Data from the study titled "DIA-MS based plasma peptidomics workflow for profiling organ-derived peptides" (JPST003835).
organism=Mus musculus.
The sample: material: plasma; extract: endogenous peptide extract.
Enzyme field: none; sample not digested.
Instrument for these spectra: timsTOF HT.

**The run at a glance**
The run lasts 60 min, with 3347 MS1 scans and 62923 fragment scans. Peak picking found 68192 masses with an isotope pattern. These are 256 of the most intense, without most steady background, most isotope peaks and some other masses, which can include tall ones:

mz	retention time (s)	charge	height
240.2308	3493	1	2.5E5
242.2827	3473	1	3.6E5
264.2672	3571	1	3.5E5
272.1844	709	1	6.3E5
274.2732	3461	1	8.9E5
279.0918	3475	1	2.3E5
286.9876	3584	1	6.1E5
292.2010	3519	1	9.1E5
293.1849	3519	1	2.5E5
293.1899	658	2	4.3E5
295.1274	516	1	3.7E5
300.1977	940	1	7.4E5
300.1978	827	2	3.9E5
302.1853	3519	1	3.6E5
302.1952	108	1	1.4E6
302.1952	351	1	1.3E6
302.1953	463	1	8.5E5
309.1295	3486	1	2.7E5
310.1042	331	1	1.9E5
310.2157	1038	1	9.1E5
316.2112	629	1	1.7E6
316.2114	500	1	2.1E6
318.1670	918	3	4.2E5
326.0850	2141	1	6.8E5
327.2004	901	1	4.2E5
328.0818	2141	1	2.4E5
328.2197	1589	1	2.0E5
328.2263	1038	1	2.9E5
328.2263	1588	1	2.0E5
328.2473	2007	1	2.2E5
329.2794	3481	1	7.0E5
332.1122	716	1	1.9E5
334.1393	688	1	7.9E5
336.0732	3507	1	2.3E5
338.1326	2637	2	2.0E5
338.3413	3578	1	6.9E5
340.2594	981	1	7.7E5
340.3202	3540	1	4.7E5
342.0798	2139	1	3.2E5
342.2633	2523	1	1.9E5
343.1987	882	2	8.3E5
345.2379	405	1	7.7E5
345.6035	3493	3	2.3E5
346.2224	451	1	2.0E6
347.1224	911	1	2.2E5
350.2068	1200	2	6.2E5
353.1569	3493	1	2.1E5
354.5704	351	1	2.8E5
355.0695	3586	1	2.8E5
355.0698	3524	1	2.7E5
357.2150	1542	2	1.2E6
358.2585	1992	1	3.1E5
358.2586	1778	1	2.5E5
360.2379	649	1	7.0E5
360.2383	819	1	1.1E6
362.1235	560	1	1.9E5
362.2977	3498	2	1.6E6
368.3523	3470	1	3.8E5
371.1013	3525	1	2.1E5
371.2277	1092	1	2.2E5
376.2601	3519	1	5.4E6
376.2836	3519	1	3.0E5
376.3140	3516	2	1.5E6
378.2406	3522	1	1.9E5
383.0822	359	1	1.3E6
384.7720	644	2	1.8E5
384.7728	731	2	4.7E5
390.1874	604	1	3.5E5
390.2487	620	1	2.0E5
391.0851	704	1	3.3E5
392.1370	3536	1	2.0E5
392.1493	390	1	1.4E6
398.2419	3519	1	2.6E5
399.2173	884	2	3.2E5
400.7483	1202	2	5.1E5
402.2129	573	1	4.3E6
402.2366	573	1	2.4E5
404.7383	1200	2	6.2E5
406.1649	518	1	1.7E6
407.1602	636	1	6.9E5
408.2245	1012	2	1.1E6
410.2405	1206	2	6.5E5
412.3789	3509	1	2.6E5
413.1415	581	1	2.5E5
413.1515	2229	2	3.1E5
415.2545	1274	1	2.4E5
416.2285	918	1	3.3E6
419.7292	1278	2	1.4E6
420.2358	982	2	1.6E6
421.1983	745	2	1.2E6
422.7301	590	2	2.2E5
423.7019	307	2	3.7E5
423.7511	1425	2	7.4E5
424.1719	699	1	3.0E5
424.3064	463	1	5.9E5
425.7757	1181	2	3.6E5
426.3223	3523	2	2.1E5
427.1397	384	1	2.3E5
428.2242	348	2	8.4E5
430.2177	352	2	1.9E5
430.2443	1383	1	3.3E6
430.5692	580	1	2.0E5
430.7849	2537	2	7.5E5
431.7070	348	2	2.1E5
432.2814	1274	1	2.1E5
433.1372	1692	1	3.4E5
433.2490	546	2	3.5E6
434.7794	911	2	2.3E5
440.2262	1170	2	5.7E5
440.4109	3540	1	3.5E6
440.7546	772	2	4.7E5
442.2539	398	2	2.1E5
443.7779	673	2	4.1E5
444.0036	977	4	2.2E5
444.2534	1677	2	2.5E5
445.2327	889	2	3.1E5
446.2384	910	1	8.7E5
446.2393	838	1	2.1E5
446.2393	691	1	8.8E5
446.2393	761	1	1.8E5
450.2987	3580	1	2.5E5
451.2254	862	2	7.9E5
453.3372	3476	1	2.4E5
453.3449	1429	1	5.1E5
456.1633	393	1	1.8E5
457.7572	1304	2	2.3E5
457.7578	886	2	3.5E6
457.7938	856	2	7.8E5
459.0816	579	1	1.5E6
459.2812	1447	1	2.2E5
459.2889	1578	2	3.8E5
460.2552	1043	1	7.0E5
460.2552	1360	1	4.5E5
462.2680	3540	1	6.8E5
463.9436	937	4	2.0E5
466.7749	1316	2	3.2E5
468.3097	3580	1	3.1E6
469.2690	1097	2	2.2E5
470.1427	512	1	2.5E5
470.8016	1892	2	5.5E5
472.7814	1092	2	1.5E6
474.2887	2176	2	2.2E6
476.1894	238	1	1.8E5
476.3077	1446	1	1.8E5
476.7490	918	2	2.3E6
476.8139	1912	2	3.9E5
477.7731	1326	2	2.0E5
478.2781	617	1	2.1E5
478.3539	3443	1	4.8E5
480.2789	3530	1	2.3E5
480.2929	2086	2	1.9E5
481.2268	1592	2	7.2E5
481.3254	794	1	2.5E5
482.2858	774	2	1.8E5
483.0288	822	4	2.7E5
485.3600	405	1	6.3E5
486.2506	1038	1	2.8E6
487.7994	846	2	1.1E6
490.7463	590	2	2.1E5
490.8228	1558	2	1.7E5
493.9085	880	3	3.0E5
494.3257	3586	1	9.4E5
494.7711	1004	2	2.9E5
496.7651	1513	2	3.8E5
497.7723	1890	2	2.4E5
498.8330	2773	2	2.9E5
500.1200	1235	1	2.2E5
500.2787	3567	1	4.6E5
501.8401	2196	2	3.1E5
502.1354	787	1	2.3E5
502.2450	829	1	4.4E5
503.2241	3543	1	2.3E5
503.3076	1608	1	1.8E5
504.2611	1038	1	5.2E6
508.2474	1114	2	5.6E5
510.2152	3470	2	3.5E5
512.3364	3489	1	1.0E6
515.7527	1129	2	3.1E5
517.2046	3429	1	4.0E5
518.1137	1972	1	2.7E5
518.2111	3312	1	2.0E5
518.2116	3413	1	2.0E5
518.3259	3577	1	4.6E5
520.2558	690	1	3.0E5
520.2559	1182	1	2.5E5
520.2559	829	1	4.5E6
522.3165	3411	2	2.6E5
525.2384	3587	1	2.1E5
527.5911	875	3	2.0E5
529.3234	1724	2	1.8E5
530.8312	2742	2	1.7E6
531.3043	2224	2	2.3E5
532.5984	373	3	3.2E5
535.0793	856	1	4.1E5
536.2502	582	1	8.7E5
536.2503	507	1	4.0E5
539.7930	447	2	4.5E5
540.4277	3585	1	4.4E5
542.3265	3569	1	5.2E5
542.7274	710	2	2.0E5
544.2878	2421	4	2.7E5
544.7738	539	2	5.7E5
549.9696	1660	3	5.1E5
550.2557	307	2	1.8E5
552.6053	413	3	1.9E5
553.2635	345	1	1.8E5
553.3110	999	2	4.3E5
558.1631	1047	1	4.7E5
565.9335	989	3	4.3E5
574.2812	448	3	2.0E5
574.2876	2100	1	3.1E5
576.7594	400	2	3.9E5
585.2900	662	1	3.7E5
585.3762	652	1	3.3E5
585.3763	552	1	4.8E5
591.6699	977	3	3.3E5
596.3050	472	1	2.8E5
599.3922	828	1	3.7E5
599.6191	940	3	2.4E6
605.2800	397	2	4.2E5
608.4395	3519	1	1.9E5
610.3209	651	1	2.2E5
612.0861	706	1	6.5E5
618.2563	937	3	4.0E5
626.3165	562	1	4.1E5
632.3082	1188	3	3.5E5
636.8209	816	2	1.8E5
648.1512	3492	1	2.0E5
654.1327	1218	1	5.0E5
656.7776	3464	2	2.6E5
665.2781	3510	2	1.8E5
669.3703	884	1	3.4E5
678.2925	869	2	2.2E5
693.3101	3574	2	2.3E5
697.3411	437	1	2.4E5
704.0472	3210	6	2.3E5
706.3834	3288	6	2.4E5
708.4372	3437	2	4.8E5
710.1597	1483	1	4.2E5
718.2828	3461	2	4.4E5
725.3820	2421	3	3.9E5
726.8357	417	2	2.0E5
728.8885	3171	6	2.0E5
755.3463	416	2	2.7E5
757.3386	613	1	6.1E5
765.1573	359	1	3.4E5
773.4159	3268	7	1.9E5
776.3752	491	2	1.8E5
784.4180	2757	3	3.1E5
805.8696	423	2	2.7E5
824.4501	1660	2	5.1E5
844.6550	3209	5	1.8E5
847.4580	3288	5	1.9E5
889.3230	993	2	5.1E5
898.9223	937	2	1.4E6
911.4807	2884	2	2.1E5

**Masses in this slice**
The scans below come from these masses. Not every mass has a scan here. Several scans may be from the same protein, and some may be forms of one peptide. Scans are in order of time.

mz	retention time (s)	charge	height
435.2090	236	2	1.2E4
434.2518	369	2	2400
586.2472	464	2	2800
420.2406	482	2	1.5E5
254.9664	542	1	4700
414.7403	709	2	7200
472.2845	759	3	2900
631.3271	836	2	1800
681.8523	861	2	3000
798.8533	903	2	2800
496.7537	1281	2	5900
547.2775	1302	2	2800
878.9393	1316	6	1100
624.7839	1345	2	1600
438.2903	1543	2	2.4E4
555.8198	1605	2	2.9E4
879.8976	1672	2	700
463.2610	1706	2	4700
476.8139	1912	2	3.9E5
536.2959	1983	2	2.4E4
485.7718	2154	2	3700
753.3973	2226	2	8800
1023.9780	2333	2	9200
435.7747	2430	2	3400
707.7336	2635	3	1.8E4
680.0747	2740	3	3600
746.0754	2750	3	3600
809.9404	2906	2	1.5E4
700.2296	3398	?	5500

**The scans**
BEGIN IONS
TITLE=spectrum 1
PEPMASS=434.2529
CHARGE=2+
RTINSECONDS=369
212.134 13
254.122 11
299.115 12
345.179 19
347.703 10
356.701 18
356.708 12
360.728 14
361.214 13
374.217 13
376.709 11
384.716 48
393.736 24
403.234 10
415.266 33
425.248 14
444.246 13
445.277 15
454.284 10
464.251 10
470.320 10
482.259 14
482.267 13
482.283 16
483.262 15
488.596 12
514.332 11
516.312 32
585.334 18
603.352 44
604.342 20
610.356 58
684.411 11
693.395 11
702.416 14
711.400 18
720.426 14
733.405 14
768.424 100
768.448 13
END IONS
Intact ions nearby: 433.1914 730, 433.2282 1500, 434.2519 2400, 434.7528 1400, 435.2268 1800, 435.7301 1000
Peak identities: [(384.716, "y7^2+"), (415.266, "internal GTKK"), (425.248, "precursor-H2O^2+"), (445.277, "internal KKTS"), (464.251, "y4-H2O"), (482.259, "y4"), (514.332, "b5"), (610.356, "y5"), (684.411, "b7-H2O"), (693.395, "y6-H2O"), (702.416, "b7"), (711.400, "y6"), (768.424, "y7")]
Call: VGTKKTSF
P(correct): 0.99
Source protein: Eukaryotic translation initiation factor 2 subunit 2 (Eif2s2, Q99L45)

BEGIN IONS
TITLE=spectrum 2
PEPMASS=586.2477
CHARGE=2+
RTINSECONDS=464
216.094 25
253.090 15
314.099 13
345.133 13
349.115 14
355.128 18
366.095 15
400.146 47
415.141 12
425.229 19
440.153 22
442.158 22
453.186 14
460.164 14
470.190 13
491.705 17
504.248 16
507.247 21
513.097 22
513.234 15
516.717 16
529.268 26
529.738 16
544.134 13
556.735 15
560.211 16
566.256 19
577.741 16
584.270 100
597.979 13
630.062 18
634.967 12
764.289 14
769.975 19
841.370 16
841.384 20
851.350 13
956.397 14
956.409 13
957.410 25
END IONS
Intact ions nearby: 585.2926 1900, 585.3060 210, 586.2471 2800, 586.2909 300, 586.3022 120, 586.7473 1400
Peak identities: [(216.094, "b2"), (253.090, "y2-H2O"), (314.099, "b3-NH3"), (400.146, "y3"), (442.158, "b4-H2O"), (460.164, "b4"), (470.190, "y8-NH3^2+"), (513.234, "y4"), (566.256, "y5-H2O"), (577.741, "precursor-NH3^2+"), (584.270, "y5"), (841.370, "y7"), (956.397, "y8")]
Call: NTDEQALEDH
P(correct): 0.99
Source protein: RNA-binding protein 3 (Rbm3, O89086)

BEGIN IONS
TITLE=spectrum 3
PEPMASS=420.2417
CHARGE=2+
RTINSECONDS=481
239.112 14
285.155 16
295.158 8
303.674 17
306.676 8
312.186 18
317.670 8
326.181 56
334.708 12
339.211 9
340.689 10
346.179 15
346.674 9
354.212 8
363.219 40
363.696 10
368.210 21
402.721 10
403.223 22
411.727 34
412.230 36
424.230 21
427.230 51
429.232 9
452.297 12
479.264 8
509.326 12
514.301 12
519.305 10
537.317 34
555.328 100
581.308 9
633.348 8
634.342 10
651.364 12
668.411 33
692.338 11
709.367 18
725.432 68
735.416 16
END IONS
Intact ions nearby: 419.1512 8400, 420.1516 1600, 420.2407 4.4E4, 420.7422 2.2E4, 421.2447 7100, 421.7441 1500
Peak identities: [(285.155, "b3"), (317.670, "b6-NH3^2+"), (326.181, "y3"), (334.708, "y6^2+"), (346.179, "b7-NH3^2+"), (354.212, "y7-H2O^2+"), (363.219, "y7^2+"), (411.727, "precursor-NH3^2+"), (412.230, "precursor-NH3^2+ 13C"), (424.230, "internal KTHG"), (427.230, "y4"), (514.301, "b5"), (537.317, "y5-H2O"), (555.328, "y5"), (633.348, "b6-H2O"), (634.342, "b6-NH3"), (651.364, "b6"), (668.411, "y6"), (725.432, "y7")]
Call: NGLKTHGL
P(correct): 0.99
Source protein: Complement C4-B (C4b, P01029)

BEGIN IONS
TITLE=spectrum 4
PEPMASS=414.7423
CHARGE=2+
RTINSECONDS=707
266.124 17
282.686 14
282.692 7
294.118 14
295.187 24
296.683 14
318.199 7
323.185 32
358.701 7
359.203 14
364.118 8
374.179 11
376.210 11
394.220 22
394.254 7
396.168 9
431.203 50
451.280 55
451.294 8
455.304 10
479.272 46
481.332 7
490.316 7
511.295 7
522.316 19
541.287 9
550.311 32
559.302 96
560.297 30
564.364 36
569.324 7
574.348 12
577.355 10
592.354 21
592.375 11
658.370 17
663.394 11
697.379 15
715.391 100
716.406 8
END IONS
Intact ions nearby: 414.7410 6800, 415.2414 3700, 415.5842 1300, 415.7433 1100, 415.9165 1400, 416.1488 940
Peak identities: [(266.124, "internal GHA"), (296.683, "b6^2+"), (323.185, "internal KGH"), (374.179, "y3"), (394.220, "internal KGHA"), (431.203, "y4"), (455.304, "b5"), (559.302, "y5"), (564.364, "a6"), (574.348, "b6-H2O"), (592.354, "b6"), (658.370, "y6"), (663.394, "b7"), (715.391, "y7")]
Call: LGVKGHAF
P(correct): 0.99
Source protein: Transcription factor JunB (Junb, P09450)

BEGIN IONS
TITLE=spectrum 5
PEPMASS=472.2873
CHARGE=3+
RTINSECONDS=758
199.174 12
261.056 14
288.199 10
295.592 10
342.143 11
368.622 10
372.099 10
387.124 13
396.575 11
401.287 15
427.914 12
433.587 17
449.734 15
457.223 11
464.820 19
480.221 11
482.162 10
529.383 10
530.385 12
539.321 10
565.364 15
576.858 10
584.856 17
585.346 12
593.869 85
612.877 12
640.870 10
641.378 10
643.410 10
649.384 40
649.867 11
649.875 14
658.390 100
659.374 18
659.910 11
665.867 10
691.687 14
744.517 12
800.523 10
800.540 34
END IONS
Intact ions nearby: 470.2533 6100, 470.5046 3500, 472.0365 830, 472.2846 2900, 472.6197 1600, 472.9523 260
Peak identities: [(401.287, "y3"), (464.820, "y8^2+"), (529.383, "y4"), (565.364, "y10^2+"), (584.856, "y11-H2O^2+"), (593.869, "y11^2+"), (649.384, "y12-H2O^2+"), (649.875, "y12-NH3^2+"), (658.390, "y12^2+"), (800.540, "y7")]
Call: VEGNSKGTLKILR
P(correct): 0.99
Source protein: Complement C4-B (C4b, P01029) (or a close relative)

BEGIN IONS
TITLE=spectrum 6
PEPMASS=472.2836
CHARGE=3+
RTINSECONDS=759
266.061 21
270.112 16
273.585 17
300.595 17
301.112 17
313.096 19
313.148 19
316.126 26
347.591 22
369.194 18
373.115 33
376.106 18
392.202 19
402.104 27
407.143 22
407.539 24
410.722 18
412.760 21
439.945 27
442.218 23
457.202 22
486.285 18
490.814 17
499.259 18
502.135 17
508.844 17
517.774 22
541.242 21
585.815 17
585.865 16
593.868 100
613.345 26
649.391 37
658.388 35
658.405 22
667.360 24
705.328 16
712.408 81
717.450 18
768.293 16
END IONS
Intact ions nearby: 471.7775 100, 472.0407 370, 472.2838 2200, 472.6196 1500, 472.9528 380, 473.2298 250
Peak identities: [(593.868, "y11^2+"), (649.391, "y12-H2O^2+"), (658.388, "y12^2+")]
Call: VEGNSKGTLKILR
P(correct): 0.60
Source protein: Complement C4-B (C4b, P01029) (or a close relative), if the peptide is right

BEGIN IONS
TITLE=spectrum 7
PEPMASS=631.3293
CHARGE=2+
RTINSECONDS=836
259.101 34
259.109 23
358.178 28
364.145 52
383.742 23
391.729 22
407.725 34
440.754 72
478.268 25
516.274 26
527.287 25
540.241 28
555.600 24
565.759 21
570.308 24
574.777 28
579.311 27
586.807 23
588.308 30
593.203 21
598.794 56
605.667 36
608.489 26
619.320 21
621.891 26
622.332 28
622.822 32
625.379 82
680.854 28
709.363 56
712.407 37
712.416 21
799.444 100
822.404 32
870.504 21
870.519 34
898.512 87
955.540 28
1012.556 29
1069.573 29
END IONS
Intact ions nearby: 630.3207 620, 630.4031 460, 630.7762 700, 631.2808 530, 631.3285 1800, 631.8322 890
Peak identities: [(364.145, "y5"), (440.754, "b10-H2O^2+"), (478.268, "b11^2+"), (622.332, "precursor-H2O^2+"), (622.822, "precursor-NH3^2+"), (625.379, "b7"), (712.407, "b8"), (799.444, "b9"), (870.519, "a10"), (898.512, "b10"), (955.540, "b11"), (1012.556, "b12"), (1069.573, "b13")]
Call: RAIGGGLSSVGGGSS
P(correct): 0.99
Source protein: Keratin, type II cytoskeletal 6A (KRT6A, P02538, Homo sapiens) (or a close relative), a common contaminant

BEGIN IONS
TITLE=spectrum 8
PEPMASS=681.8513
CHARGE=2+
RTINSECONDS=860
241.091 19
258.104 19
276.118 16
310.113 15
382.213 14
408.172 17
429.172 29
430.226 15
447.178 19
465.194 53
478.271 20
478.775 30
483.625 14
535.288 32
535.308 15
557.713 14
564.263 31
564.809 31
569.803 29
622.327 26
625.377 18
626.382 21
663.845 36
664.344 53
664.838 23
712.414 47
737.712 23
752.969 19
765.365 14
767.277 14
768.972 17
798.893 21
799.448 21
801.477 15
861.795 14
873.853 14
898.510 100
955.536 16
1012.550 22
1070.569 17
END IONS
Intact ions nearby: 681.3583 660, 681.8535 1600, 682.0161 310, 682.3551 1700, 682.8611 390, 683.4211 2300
Against scan 7, the neutral mass is about 101.04 Da heavier. The peaks in common include scan 7's b7, b8, b9, b10, b11, b11^2+ and b12. Moved by the same mass: that scan's y5 to 465.194 (y6 here).
Peak identities: [(276.118, "y3-H2O"), (408.172, "y5"), (447.178, "y6-H2O"), (465.194, "y6"), (478.271, "b11^2+"), (535.288, "b13^2+"), (564.263, "y7"), (569.803, "b14-H2O^2+"), (622.327, "b15^2+"), (625.377, "b7"), (712.414, "b8"), (799.448, "b9"), (898.510, "b10"), (955.536, "b11"), (1012.550, "b12")]
Call: RAIGGGLSSVGGGSST
P(correct): 0.99
Source protein: Keratin, type II cytoskeletal 6A (KRT6A, P02538, Homo sapiens) (or a close relative), a common contaminant

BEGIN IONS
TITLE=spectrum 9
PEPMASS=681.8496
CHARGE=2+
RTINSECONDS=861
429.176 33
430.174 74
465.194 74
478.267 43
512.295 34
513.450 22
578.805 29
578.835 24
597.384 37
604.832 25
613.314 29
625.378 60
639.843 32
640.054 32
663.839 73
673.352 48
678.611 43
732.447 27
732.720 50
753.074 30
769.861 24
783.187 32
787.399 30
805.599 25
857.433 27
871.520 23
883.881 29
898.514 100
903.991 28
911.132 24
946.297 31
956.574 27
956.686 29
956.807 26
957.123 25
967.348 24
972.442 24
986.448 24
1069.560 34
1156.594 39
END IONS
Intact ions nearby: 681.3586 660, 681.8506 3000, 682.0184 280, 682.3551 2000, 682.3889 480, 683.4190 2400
The same precursor as scan 8 and at about the same time. Shared peaks include that scan's b7, b10, b11^2+ and y6.
Peak identities: [(465.194, "y6"), (478.267, "b11^2+"), (512.295, "b6"), (578.805, "b14^2+"), (597.384, "a7"), (613.314, "b15-H2O^2+"), (625.378, "b7"), (673.352, "precursor-NH3^2+"), (898.514, "b10"), (1069.560, "b13"), (1156.594, "b14")]
Call: RAIGGGLSSVGGGSST
P(correct): 0.90
Source protein: Keratin, type II cytoskeletal 6A (KRT6A, P02538, Homo sapiens) (or a close relative), a common contaminant

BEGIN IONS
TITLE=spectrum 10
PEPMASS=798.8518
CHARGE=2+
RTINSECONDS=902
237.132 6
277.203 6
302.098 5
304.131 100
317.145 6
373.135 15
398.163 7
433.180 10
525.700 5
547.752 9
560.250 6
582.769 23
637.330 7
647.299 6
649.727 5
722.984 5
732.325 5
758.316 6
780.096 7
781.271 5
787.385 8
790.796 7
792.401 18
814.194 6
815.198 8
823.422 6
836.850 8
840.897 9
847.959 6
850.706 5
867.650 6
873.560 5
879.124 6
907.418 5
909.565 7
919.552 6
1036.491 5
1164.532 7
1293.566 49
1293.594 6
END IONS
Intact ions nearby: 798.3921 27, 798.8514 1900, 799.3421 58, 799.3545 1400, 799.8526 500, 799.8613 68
Peak identities: [(237.132, "b2"), (302.098, "internal DEG"), (304.131, "y3"), (373.135, "internal QDE"), (433.180, "y4"), (582.769, "b11^2+"), (647.299, "b12^2+"), (792.401, "b7"), (907.418, "b8"), (1164.532, "b11"), (1293.566, "b12")]
Call: HVQEGLQDEGAEPMG
P(correct): 0.90
Source protein: Ezrin (Ezr, P26040)

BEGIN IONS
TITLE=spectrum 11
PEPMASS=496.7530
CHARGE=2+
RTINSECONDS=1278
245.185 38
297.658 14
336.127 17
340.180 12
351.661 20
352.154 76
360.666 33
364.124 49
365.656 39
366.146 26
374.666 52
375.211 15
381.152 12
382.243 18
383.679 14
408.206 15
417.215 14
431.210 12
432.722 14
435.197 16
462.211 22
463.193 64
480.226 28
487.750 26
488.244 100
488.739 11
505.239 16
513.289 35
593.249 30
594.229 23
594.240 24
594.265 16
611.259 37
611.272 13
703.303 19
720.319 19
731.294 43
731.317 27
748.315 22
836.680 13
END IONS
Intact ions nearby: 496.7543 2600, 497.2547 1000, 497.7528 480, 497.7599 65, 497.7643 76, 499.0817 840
Peak identities: [(245.185, "y2"), (364.124, "b3-NH3"), (365.656, "b6-H2O^2+"), (366.146, "b6-NH3^2+"), (374.666, "b6^2+"), (375.211, "y6^2+"), (381.152, "b3"), (382.243, "y3"), (431.210, "b7^2+"), (432.722, "y7^2+"), (462.211, "b4-H2O"), (463.193, "b4-NH3"), (480.226, "b4"), (487.750, "precursor-H2O^2+"), (488.244, "precursor-NH3^2+"), (505.239, "internal HVMH"), (513.289, "y4"), (593.249, "b5-H2O"), (594.229, "b5-NH3"), (611.259, "b5"), (731.294, "b6-NH3"), (748.315, "b6")]
Call: QDHVMHLL
P(correct): 0.99
Source protein: H-2 class II histocompatibility antigen gamma chain (Cd74, P04441)

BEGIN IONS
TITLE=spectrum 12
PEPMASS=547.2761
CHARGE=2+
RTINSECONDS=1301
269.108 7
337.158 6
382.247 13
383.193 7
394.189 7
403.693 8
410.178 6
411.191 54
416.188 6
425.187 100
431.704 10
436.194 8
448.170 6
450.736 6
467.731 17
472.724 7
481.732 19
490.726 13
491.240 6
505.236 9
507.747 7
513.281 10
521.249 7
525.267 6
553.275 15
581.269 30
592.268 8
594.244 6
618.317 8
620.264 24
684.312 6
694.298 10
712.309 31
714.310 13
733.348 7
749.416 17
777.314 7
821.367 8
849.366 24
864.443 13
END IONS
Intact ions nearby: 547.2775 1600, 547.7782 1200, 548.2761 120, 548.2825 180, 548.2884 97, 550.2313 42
Compared with scan 11, the neutral mass is about 101.05 Da heavier. Recurring here: that scan's y3 and y4. Moved by the same mass, divided by the ion's charge: that scan's b4 to 581.269 (b5 here), b5 to 712.309 (b6 here), b6 to 849.366 (b7 here), b6^2+ to 425.187 (b7^2+ here), b7^2+ to 481.732 (b8^2+ here).
Peak identities: [(269.108, "internal MH"), (382.247, "y3"), (416.188, "b7-H2O^2+"), (425.187, "b7^2+"), (472.724, "b8-H2O^2+"), (481.732, "b8^2+"), (505.236, "internal HVMH"), (513.281, "y4"), (553.275, "a5"), (581.269, "b5"), (684.312, "a6"), (694.298, "b6-H2O"), (712.309, "b6"), (749.416, "y6"), (849.366, "b7"), (864.443, "y7")]
Call: TQDHVMHLL
P(correct): 0.99
Source protein: H-2 class II histocompatibility antigen gamma chain (Cd74, P04441)

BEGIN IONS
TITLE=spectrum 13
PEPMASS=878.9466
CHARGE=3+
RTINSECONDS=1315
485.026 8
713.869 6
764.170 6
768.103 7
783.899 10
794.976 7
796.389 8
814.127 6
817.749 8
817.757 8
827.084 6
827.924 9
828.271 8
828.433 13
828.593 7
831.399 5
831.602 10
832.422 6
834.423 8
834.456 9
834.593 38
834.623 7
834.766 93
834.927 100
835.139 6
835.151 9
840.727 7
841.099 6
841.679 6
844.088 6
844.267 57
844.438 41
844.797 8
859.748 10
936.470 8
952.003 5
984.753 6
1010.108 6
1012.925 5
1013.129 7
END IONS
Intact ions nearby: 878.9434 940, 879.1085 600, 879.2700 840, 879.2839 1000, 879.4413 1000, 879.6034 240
Peak identities: no ion series assigned
Call: unknown

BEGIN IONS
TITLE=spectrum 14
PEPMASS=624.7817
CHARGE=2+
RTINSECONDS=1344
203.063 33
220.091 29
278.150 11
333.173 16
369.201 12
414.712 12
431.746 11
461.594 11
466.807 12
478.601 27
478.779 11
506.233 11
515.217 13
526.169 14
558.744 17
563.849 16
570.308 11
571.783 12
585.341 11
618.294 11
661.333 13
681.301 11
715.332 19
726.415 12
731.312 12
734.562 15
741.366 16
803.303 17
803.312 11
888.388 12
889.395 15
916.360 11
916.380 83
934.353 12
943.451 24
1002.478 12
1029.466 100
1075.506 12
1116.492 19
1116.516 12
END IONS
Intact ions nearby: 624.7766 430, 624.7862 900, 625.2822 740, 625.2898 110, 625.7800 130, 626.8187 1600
Peak identities: [(203.063, "y2-NH3"), (220.091, "y2"), (333.173, "y3"), (414.712, "y7-NH3^2+"), (506.233, "b8-H2O^2+"), (515.217, "internal DDQR"), (558.744, "b9^2+"), (803.303, "b6"), (888.388, "a7"), (916.380, "b7"), (943.451, "y8-NH3"), (1029.466, "b8"), (1075.506, "y9"), (1116.492, "b9")]
Call: [+42.0106]-MDDQRDLISN
P(correct): 0.99
Source protein: H-2 class II histocompatibility antigen gamma chain (Cd74, P04441)

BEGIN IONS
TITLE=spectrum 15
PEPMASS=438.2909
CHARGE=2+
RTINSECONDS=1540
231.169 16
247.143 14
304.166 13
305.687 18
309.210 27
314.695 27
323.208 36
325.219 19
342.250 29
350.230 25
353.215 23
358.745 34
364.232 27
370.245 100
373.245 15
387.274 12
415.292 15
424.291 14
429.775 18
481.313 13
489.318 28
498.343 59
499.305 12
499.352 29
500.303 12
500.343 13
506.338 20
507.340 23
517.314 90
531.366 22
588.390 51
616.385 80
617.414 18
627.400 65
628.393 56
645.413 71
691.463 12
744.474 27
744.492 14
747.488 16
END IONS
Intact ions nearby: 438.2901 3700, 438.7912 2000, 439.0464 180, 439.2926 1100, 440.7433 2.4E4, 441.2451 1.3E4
Peak identities: [(231.169, "y2"), (247.143, "internal FV"), (314.695, "b6-NH3^2+"), (323.208, "b6^2+"), (342.250, "a4"), (353.215, "b4-NH3"), (364.232, "b7-NH3^2+"), (370.245, "b4"), (429.775, "precursor-NH3^2+"), (481.313, "b5-NH3"), (498.343, "b5"), (506.338, "y4"), (617.414, "a6"), (627.400, "b6-H2O"), (628.393, "b6-NH3"), (645.413, "b6"), (744.474, "b7"), (747.488, "y7")]
Call: KGAIKFVL
P(correct): 0.90
Other contenders: KLQKFLV 0.10
More than one peptide fits the precursor and some of the fragments.
Source protein: Malignant T-cell-amplified sequence 1 (Mcts1, Q9DB27) (or a close relative)

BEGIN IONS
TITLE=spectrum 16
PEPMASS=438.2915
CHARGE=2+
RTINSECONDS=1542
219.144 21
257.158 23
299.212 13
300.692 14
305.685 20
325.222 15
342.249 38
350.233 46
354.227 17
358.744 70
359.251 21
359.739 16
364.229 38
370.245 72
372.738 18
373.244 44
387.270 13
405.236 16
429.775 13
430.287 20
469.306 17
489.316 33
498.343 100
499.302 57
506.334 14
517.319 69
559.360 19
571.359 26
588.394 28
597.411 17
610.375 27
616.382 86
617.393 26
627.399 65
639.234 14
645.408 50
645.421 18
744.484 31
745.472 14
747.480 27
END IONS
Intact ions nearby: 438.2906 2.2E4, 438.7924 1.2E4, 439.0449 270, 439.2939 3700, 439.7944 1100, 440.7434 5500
The same precursor as scan 15 and at about the same time. Recurring here: scan 15's b4, b5, b6, b7, y4 and y7.
Peak identities: [(257.158, "b3"), (342.249, "a4"), (364.229, "b7-NH3^2+"), (370.245, "b4"), (372.738, "b7^2+"), (429.775, "precursor-NH3^2+"), (489.316, "y4-NH3"), (498.343, "b5"), (506.334, "y4"), (627.399, "b6-H2O"), (645.408, "b6"), (744.484, "b7"), (747.480, "y7")]
Call: KGAIKFVL
P(correct): 0.99
Source protein: Malignant T-cell-amplified sequence 1 (Mcts1, Q9DB27) (or a close relative)

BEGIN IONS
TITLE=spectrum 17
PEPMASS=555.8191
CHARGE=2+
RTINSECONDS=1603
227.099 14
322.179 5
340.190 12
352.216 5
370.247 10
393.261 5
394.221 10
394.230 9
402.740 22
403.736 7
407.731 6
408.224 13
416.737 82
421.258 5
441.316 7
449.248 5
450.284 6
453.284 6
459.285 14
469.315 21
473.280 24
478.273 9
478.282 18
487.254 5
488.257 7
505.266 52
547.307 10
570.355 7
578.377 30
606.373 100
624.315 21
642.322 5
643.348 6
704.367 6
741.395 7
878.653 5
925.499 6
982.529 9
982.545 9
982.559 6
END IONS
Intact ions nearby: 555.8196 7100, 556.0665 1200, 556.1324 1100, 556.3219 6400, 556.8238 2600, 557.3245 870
Peak identities: [(352.216, "b7^2+"), (370.247, "b4"), (407.731, "b8-H2O^2+"), (408.224, "b8-NH3^2+"), (416.737, "b8^2+"), (421.258, "internal IAVH"), (441.316, "a5"), (469.315, "b5"), (473.280, "b9^2+"), (487.254, "y4-H2O"), (505.266, "y4"), (547.307, "precursor-NH3^2+"), (578.377, "a6"), (606.373, "b6"), (624.315, "y5-H2O"), (642.322, "y5"), (741.395, "y6"), (925.499, "y8"), (982.529, "y9")]
Call: KGIAVHPELF
P(correct): 0.99
Source protein: Long-chain-fatty-acid--CoA ligase 1 (Acsl1, P41216)

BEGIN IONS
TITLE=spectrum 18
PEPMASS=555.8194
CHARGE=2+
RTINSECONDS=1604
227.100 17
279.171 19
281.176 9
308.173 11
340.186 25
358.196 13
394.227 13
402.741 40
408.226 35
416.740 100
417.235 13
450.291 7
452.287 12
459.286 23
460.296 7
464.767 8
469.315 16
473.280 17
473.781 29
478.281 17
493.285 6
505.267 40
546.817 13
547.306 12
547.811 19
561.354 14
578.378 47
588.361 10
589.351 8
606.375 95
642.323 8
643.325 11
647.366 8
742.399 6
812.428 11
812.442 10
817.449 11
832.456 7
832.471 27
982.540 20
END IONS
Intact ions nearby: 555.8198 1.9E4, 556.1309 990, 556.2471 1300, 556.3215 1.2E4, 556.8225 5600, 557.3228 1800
Same precursor as scan 17 and at about the same time. Recurring here: that scan's b5, b6, b8^2+, b9^2+, y4, y5 and y9.
Peak identities: [(279.171, "y2"), (308.173, "internal AVH"), (340.186, "internal PEL"), (408.226, "b8-NH3^2+"), (416.740, "b8^2+"), (452.287, "b5-NH3"), (464.767, "b9-NH3^2+"), (469.315, "b5"), (473.280, "b9^2+"), (505.267, "y4"), (546.817, "precursor-H2O^2+"), (547.306, "precursor-NH3^2+"), (578.378, "a6"), (588.361, "b6-H2O"), (589.351, "b6-NH3"), (606.375, "b6"), (642.323, "y5"), (812.428, "y7"), (832.471, "b8"), (982.540, "y9")]
Call: KGIAVHPELF
P(correct): 0.99
Source protein: Long-chain-fatty-acid--CoA ligase 1 (Acsl1, P41216)

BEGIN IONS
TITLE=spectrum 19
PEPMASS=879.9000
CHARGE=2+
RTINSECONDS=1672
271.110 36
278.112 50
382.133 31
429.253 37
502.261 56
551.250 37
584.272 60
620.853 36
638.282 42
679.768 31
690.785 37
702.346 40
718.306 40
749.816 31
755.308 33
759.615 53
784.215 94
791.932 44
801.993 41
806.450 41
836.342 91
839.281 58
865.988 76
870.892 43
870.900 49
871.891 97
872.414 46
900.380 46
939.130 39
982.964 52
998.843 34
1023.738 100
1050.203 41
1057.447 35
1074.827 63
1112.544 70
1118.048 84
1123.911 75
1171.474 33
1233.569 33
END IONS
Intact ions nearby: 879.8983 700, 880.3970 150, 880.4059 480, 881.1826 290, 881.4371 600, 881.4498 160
Peak identities: [(382.133, "y3-H2O"), (584.272, "y5"), (702.346, "b7"), (870.892, "precursor-H2O^2+"), (1057.447, "y9"), (1171.474, "y10")]
Call: VGGLNFNTDEQALEDH
P(correct): 0.60
Source protein: RNA-binding protein 3 (Rbm3, O89086), if the peptide is right

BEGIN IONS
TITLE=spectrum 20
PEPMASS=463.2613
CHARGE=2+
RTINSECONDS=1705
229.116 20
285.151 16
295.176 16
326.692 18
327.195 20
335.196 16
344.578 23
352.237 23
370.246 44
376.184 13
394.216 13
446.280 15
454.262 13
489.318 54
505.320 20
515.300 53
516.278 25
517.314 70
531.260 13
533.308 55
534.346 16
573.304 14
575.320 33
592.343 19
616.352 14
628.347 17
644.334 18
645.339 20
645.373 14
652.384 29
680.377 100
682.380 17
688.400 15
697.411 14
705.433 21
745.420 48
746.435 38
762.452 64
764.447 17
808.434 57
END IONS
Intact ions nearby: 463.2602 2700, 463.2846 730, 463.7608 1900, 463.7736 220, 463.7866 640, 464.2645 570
Peak identities: [(229.116, "y2-NH3"), (370.246, "internal GLKA"), (376.184, "y3-NH3"), (515.300, "b5-H2O"), (516.278, "b5-NH3"), (533.308, "b5"), (575.320, "y5-NH3"), (592.343, "y5"), (652.384, "a6"), (680.377, "b6"), (688.400, "y6-NH3"), (705.433, "y6"), (745.420, "y7-NH3"), (762.452, "y7"), (808.434, "b7")]
Call: YGLKAFQV
P(correct): 0.99
Source protein: Ubiquitin/ISG15-conjugating enzyme E2 L6 (Ube2l6, Q9QZU9)

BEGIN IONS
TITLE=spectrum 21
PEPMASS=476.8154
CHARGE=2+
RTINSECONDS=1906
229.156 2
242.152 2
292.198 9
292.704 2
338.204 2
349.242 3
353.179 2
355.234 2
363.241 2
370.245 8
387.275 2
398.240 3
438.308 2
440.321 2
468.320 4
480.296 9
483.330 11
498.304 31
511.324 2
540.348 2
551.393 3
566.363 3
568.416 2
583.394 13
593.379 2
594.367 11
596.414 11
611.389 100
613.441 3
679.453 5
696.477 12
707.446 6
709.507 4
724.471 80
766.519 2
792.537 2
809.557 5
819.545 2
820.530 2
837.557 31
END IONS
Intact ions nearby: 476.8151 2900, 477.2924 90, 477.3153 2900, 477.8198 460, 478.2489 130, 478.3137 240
Peak identities: [(229.156, "y2"), (480.296, "b5-H2O"), (498.304, "b5"), (583.394, "a6"), (593.379, "b6-H2O"), (594.367, "b6-NH3"), (611.389, "b6"), (696.477, "a7"), (707.446, "b7-NH3"), (724.471, "b7"), (809.557, "a8"), (819.545, "b8-H2O"), (820.530, "b8-NH3"), (837.557, "b8")]
Call: KGQAIILLP
P(correct): 0.80
Other contenders: AGLKQIIIP 0.10
More than one peptide fits the precursor and some of the fragments.

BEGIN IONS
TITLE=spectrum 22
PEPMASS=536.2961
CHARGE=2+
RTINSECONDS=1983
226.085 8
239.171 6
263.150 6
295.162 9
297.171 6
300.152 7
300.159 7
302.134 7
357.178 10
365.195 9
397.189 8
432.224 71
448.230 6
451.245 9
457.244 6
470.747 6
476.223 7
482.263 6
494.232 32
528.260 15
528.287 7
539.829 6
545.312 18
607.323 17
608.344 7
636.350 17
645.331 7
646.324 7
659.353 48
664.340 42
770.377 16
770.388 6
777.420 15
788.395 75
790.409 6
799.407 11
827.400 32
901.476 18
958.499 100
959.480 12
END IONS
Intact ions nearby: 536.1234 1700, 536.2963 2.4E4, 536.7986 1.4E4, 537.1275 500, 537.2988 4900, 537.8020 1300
Peak identities: [(295.162, "y2"), (357.178, "internal IEN"), (365.195, "internal NIH"), (432.224, "y3"), (451.245, "y7^2+"), (470.747, "b8^2+"), (494.232, "internal ENIH"), (545.312, "y4"), (659.353, "y5"), (770.388, "y6-H2O"), (777.420, "b7"), (788.395, "y6"), (901.476, "y7"), (958.499, "y8")]
Call: IGIENIHYL
P(correct): 0.99
Source protein: Malignant T-cell-amplified sequence 1 (Mcts1, Q9DB27) (or a close relative)

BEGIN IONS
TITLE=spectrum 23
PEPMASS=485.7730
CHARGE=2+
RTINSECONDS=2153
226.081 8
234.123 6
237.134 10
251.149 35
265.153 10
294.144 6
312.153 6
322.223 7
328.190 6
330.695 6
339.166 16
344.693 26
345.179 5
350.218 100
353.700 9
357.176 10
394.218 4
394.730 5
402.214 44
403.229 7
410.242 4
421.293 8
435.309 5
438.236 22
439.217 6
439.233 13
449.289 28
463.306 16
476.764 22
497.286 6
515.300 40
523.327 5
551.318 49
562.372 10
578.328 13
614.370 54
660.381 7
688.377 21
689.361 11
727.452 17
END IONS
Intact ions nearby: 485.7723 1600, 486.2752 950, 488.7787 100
Peak identities: [(226.081, "b2-H2O"), (237.134, "internal HV"), (251.149, "internal LH"), (265.153, "y2"), (339.166, "b3-H2O"), (344.693, "b6-H2O^2+"), (345.179, "b6-NH3^2+"), (350.218, "internal VLH"), (353.700, "b6^2+"), (357.176, "b3"), (402.214, "y3"), (403.229, "b7^2+"), (438.236, "b4-H2O"), (439.217, "b4-NH3"), (449.289, "internal VLHV"), (463.306, "internal IVLH"), (476.764, "precursor-H2O^2+"), (497.286, "y4-H2O"), (515.300, "y4"), (551.318, "b5-H2O"), (614.370, "y5"), (688.377, "b6-H2O"), (689.361, "b6-NH3"), (727.452, "y6")]
Call: QDIVLHVF
P(correct): 0.99
Source protein: F-box/LRR-repeat protein 3 (Fbxl3, Q8C4V4)

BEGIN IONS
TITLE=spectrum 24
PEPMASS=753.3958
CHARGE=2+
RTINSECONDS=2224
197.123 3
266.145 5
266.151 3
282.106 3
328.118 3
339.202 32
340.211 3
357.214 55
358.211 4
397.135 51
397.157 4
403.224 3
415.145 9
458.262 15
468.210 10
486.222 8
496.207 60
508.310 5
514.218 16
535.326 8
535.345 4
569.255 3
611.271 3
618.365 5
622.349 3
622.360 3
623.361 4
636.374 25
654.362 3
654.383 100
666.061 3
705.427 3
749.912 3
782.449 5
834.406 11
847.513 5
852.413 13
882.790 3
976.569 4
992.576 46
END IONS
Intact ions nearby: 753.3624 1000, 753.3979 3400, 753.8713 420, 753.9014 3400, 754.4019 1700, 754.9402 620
Peak identities: [(328.118, "b3"), (339.202, "y3-H2O"), (357.214, "y3"), (397.135, "b4-H2O"), (415.145, "b4"), (458.262, "y4"), (486.222, "a5"), (496.207, "b5-H2O"), (514.218, "b5"), (535.326, "internal PLQPV"), (611.271, "b6"), (622.360, "internal PSVPLQ"), (636.374, "y6-H2O"), (654.383, "y6"), (782.449, "y7"), (834.406, "b8-H2O"), (852.413, "b8"), (992.576, "y9")]
Call: DDPSVPLQPVTPLQ
P(correct): 0.99
Source protein: Complement C4-B (C4b, P01029) (or a close relative)

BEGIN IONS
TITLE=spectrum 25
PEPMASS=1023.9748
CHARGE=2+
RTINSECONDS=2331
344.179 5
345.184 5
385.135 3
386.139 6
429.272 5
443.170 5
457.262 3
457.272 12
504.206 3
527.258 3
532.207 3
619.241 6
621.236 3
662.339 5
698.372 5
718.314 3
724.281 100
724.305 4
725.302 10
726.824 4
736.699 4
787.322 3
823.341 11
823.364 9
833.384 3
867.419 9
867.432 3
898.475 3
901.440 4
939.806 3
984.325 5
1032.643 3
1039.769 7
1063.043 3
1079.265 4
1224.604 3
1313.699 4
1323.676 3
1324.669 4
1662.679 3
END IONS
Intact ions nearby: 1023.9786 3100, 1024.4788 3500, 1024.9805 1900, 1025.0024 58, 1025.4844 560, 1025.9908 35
Peak identities: [(344.179, "b3"), (385.135, "internal PDGD"), (429.272, "a4"), (457.262, "b4"), (698.372, "b7"), (724.281, "y7"), (823.341, "y8"), (1224.604, "b12"), (1323.676, "b13"), (1324.669, "b13 13C")]
Call: TLEIPGSSDPNIVPDGDFSS
P(correct): 0.90
Source protein: Complement C4-B (C4b, P01029)

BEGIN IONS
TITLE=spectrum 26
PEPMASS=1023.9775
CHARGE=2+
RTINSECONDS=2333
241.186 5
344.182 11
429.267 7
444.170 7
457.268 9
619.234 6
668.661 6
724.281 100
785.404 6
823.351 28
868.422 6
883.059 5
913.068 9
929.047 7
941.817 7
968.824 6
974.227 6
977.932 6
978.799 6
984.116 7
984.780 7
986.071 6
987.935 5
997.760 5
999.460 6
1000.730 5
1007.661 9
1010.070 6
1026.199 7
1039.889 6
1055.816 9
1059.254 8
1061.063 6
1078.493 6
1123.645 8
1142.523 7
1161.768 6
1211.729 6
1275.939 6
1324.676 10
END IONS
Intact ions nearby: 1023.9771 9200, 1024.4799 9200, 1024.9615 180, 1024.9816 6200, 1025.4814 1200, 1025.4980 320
The same precursor as scan 25 and at about the same time. The peaks in common include that scan's b3, b4, y7 and y8.
Peak identities: [(344.182, "b3"), (457.268, "b4"), (619.234, "internal PDGDFS"), (724.281, "y7"), (785.404, "b8"), (823.351, "y8")]
Call: TLEIPGSSDPNIVPDGDFSS
P(correct): 0.90
Source protein: Complement C4-B (C4b, P01029)

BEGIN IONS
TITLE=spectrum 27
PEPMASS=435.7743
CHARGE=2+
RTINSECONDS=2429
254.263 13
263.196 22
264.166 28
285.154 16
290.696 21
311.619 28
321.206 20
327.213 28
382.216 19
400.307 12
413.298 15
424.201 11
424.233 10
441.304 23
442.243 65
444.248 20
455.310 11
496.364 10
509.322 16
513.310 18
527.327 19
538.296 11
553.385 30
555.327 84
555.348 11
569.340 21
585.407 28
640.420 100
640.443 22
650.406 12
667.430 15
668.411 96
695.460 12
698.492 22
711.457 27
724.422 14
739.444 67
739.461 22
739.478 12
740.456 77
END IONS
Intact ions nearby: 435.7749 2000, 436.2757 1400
Peak identities: [(327.213, "internal GLR"), (424.233, "b4-H2O"), (442.243, "b4"), (496.364, "internal LRLI"), (527.327, "a5"), (538.296, "b5-NH3"), (555.327, "b5"), (585.407, "y5"), (650.406, "b6-H2O"), (668.411, "b6"), (698.492, "y6"), (711.457, "a7"), (739.444, "b7")]
Call: DGLRLIAL
P(correct): 0.98
Source protein: Filamin-A (Flna, Q8BTM8) (or a close relative)

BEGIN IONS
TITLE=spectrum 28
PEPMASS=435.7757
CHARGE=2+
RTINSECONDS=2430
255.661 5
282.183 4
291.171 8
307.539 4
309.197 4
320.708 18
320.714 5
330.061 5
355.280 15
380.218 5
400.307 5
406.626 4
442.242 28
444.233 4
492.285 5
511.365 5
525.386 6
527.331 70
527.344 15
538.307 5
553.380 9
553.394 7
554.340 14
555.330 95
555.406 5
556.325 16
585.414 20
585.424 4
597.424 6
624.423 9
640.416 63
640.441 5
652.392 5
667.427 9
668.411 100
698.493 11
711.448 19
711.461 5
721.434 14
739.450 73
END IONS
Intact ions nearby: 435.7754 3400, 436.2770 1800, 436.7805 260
Same precursor as scan 27 and at about the same time. Recurring here: scan 27's b4, b5, b6, b7, y5 and y6.
Peak identities: [(442.242, "b4"), (527.331, "a5"), (538.307, "b5-NH3"), (555.330, "b5"), (585.414, "y5"), (640.416, "a6"), (668.411, "b6"), (698.493, "y6"), (721.434, "b7-H2O"), (739.450, "b7")]
Call: DGLRLIAL
P(correct): 0.98
Source protein: Filamin-A (Flna, Q8BTM8) (or a close relative)

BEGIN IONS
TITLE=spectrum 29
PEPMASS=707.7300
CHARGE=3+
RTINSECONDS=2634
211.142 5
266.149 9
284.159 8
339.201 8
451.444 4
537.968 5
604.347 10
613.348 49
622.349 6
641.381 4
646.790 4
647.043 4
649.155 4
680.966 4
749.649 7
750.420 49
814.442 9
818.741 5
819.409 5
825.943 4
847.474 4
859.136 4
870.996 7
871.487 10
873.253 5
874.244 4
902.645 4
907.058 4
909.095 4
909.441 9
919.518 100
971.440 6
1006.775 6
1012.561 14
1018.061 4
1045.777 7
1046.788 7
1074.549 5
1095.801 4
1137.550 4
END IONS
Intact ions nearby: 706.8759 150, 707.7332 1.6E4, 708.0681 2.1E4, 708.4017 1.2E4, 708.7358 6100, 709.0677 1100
Peak identities: [(211.142, "internal PL"), (266.149, "b3-H2O"), (284.159, "b3"), (339.201, "internal PLQ"), (604.347, "b6-H2O"), (613.348, "y16^3+"), (622.349, "b6"), (750.420, "y13^2+"), (814.442, "y14^2+"), (870.996, "y15^2+"), (919.518, "b9"), (1012.561, "y18^2+")]
Call: PSVPLQPVTPLQLFEGRRS
P(correct): 0.90
Source protein: Complement C4-B (C4b, P01029) (or a close relative)

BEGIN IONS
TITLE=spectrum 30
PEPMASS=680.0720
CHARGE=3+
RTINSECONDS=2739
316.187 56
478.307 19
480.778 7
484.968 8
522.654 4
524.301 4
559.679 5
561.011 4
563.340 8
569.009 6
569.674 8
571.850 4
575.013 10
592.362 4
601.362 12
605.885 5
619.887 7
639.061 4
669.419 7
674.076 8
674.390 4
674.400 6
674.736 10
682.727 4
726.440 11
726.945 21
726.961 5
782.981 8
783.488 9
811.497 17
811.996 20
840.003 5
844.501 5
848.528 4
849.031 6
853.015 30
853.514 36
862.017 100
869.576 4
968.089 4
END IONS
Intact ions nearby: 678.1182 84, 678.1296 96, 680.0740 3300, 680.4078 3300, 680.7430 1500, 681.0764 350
Peak identities: [(316.187, "y3"), (478.307, "b8^2+"), (619.887, "b11^2+"), (669.419, "b12^2+"), (674.076, "precursor-H2O^3+"), (674.400, "precursor-NH3^3+"), (674.736, "precursor-NH3^3+ 13C"), (726.440, "b13^2+"), (782.981, "b14^2+"), (783.488, "b14^2+ 13C"), (811.497, "b15^2+"), (811.996, "b15^2+ 13C"), (853.015, "b16-H2O^2+"), (853.514, "b16-H2O^2+ 13C"), (862.017, "b16^2+")]
Call: KPRLLLFSPSVVNLGTPLS
P(correct): 0.90
Source protein: Complement C4-B (C4b, P01029) (or a close relative)

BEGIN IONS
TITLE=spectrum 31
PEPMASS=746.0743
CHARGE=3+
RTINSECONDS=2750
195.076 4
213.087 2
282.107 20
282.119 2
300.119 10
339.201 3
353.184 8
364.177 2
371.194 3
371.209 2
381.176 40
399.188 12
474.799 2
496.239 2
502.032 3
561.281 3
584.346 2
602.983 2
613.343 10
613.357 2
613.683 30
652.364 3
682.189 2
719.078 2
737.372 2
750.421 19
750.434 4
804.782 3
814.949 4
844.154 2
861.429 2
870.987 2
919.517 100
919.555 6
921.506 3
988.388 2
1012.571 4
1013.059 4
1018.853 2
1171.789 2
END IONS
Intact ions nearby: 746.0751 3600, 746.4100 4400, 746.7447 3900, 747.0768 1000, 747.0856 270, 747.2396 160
Against scan 29, this peptide measures about 115.03 Da heavier. Shared peaks include that scan's y13^2+, y15^2+ and y18^2+. Moved by the same mass: scan 29's b3 to 399.188 (b4 here).
Peak identities: [(195.076, "b2-H2O"), (213.087, "b2"), (282.107, "b3-H2O"), (300.119, "b3"), (339.201, "internal PLQ"), (371.194, "a4"), (381.176, "b4-H2O"), (399.188, "b4"), (496.239, "b5"), (652.364, "y11^2+"), (750.421, "y13^2+"), (870.987, "y15^2+"), (919.517, "y16^2+"), (1012.571, "y18^2+")]
Call: DPSVPLQPVTPLQLFEGRRS
P(correct): 0.90
Source protein: Complement C4-B (C4b, P01029) (or a close relative)

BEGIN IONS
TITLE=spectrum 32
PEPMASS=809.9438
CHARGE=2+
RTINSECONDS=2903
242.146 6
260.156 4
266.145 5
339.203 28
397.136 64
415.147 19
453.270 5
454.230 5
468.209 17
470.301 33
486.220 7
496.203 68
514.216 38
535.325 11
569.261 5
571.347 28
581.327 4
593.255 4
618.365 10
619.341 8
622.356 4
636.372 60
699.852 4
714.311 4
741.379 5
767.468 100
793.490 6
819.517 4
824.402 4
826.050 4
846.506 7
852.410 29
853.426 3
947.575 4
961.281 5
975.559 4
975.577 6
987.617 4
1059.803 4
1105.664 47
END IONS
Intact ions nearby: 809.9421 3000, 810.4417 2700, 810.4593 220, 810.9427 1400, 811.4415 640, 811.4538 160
Against scan 24, the neutral mass is about 113.10 Da heavier. Shared peaks include that scan's b4, b5 and b8. Shifted by that mass: scan 24's y3 to 470.301 (y4 here), y4 to 571.347 (y5 here), y6 to 767.468 (y7 here), y9 to 1105.664 (y10 here).
Peak identities: [(339.203, "internal PLQ"), (397.136, "b4-H2O"), (415.147, "b4"), (453.270, "y4-NH3"), (470.301, "y4"), (486.220, "a5"), (496.203, "b5-H2O"), (514.216, "b5"), (535.325, "internal PLQPV"), (571.347, "y5"), (593.255, "b6-H2O"), (622.356, "internal PSVPLQ"), (636.372, "internal PLQPVT"), (767.468, "y7"), (852.410, "b8"), (1105.664, "y10")]
Call: DDPSVPLQPVTPLQL
P(correct): 0.90
Source protein: Complement C4-B (C4b, P01029) (or a close relative)

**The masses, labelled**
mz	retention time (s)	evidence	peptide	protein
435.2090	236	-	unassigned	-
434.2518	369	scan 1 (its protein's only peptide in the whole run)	VGTKKTSF	Eif2s2 (rests on one peptide)
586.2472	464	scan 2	NTDEQALEDH	Rbm3
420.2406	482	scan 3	NGLKTHGL	C4b
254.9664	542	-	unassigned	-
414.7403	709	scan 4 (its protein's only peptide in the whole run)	LGVKGHAF	Junb (rests on one peptide)
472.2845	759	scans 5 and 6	VEGNSKGTLKILR	C4b (or a close relative)
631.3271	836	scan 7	RAIGGGLSSVGGGSS	KRT6A of Homo sapiens (or a close relative), a contaminant
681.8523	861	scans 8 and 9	RAIGGGLSSVGGGSST	KRT6A of Homo sapiens (or a close relative), a contaminant
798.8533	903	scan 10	HVQEGLQDEGAEPMG	Ezr
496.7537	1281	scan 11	QDHVMHLL	Cd74
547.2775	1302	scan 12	TQDHVMHLL	Cd74
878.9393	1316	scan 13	unassigned	-
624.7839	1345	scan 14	[+42.0106]-MDDQRDLISN	Cd74
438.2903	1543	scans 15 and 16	KGAIKFVL	Mcts1 (or a close relative)
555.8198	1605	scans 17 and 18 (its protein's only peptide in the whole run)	KGIAVHPELF	Acsl1 (rests on one peptide)
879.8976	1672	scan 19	VGGLNFNTDEQALEDH (uncertain)	Rbm3, if the peptide is right
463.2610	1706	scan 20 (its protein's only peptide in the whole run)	YGLKAFQV	Ube2l6 (rests on one peptide)
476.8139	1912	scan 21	KGQAIILLP (uncertain)	-
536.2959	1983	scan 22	IGIENIHYL	Mcts1 (or a close relative)
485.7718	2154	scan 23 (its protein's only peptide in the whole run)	QDIVLHVF	Fbxl3 (rests on one peptide)
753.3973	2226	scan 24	DDPSVPLQPVTPLQ	C4b (or a close relative)
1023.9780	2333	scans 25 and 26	TLEIPGSSDPNIVPDGDFSS	C4b
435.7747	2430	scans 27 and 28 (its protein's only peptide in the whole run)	DGLRLIAL	Flna (or a close relative) (rests on one peptide)
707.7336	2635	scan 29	PSVPLQPVTPLQLFEGRRS	C4b (or a close relative)
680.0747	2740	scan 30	KPRLLLFSPSVVNLGTPLS	C4b (or a close relative)
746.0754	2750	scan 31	DPSVPLQPVTPLQLFEGRRS	C4b (or a close relative)
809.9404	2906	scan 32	DDPSVPLQPVTPLQL	C4b (or a close relative)
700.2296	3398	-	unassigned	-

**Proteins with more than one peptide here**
- Scans 3, 5, 24, 25, 26, 29, 30, 31 and 32: 8 peptides of Complement C4-B (C4b, P01029). These scans cover residues 20-38, 953-972, 1333-1340, 1366-1378 and 1423-1443 of its 1738 residues. 6 of the peptides could also come from a close relative. Scan 6 may belong here too.
- Scans 7, 8 and 9: 2 peptides of Keratin, type II cytoskeletal 6A (KRT6A, P02538, Homo sapiens), a common contaminant. These scans cover residues 533-548 of its 564 residues.
- Scans 11, 12 and 14: 3 peptides of H-2 class II histocompatibility antigen gamma chain (Cd74, P04441). These scans cover residues 1-10 and 121-129 of its 279 residues.
- Scans 15, 16 and 22: 2 peptides of Malignant T-cell-amplified sequence 1 (Mcts1, Q9DB27). These scans cover residues 99-106 and 162-170 of its 181 residues. Each could also come from a close relative.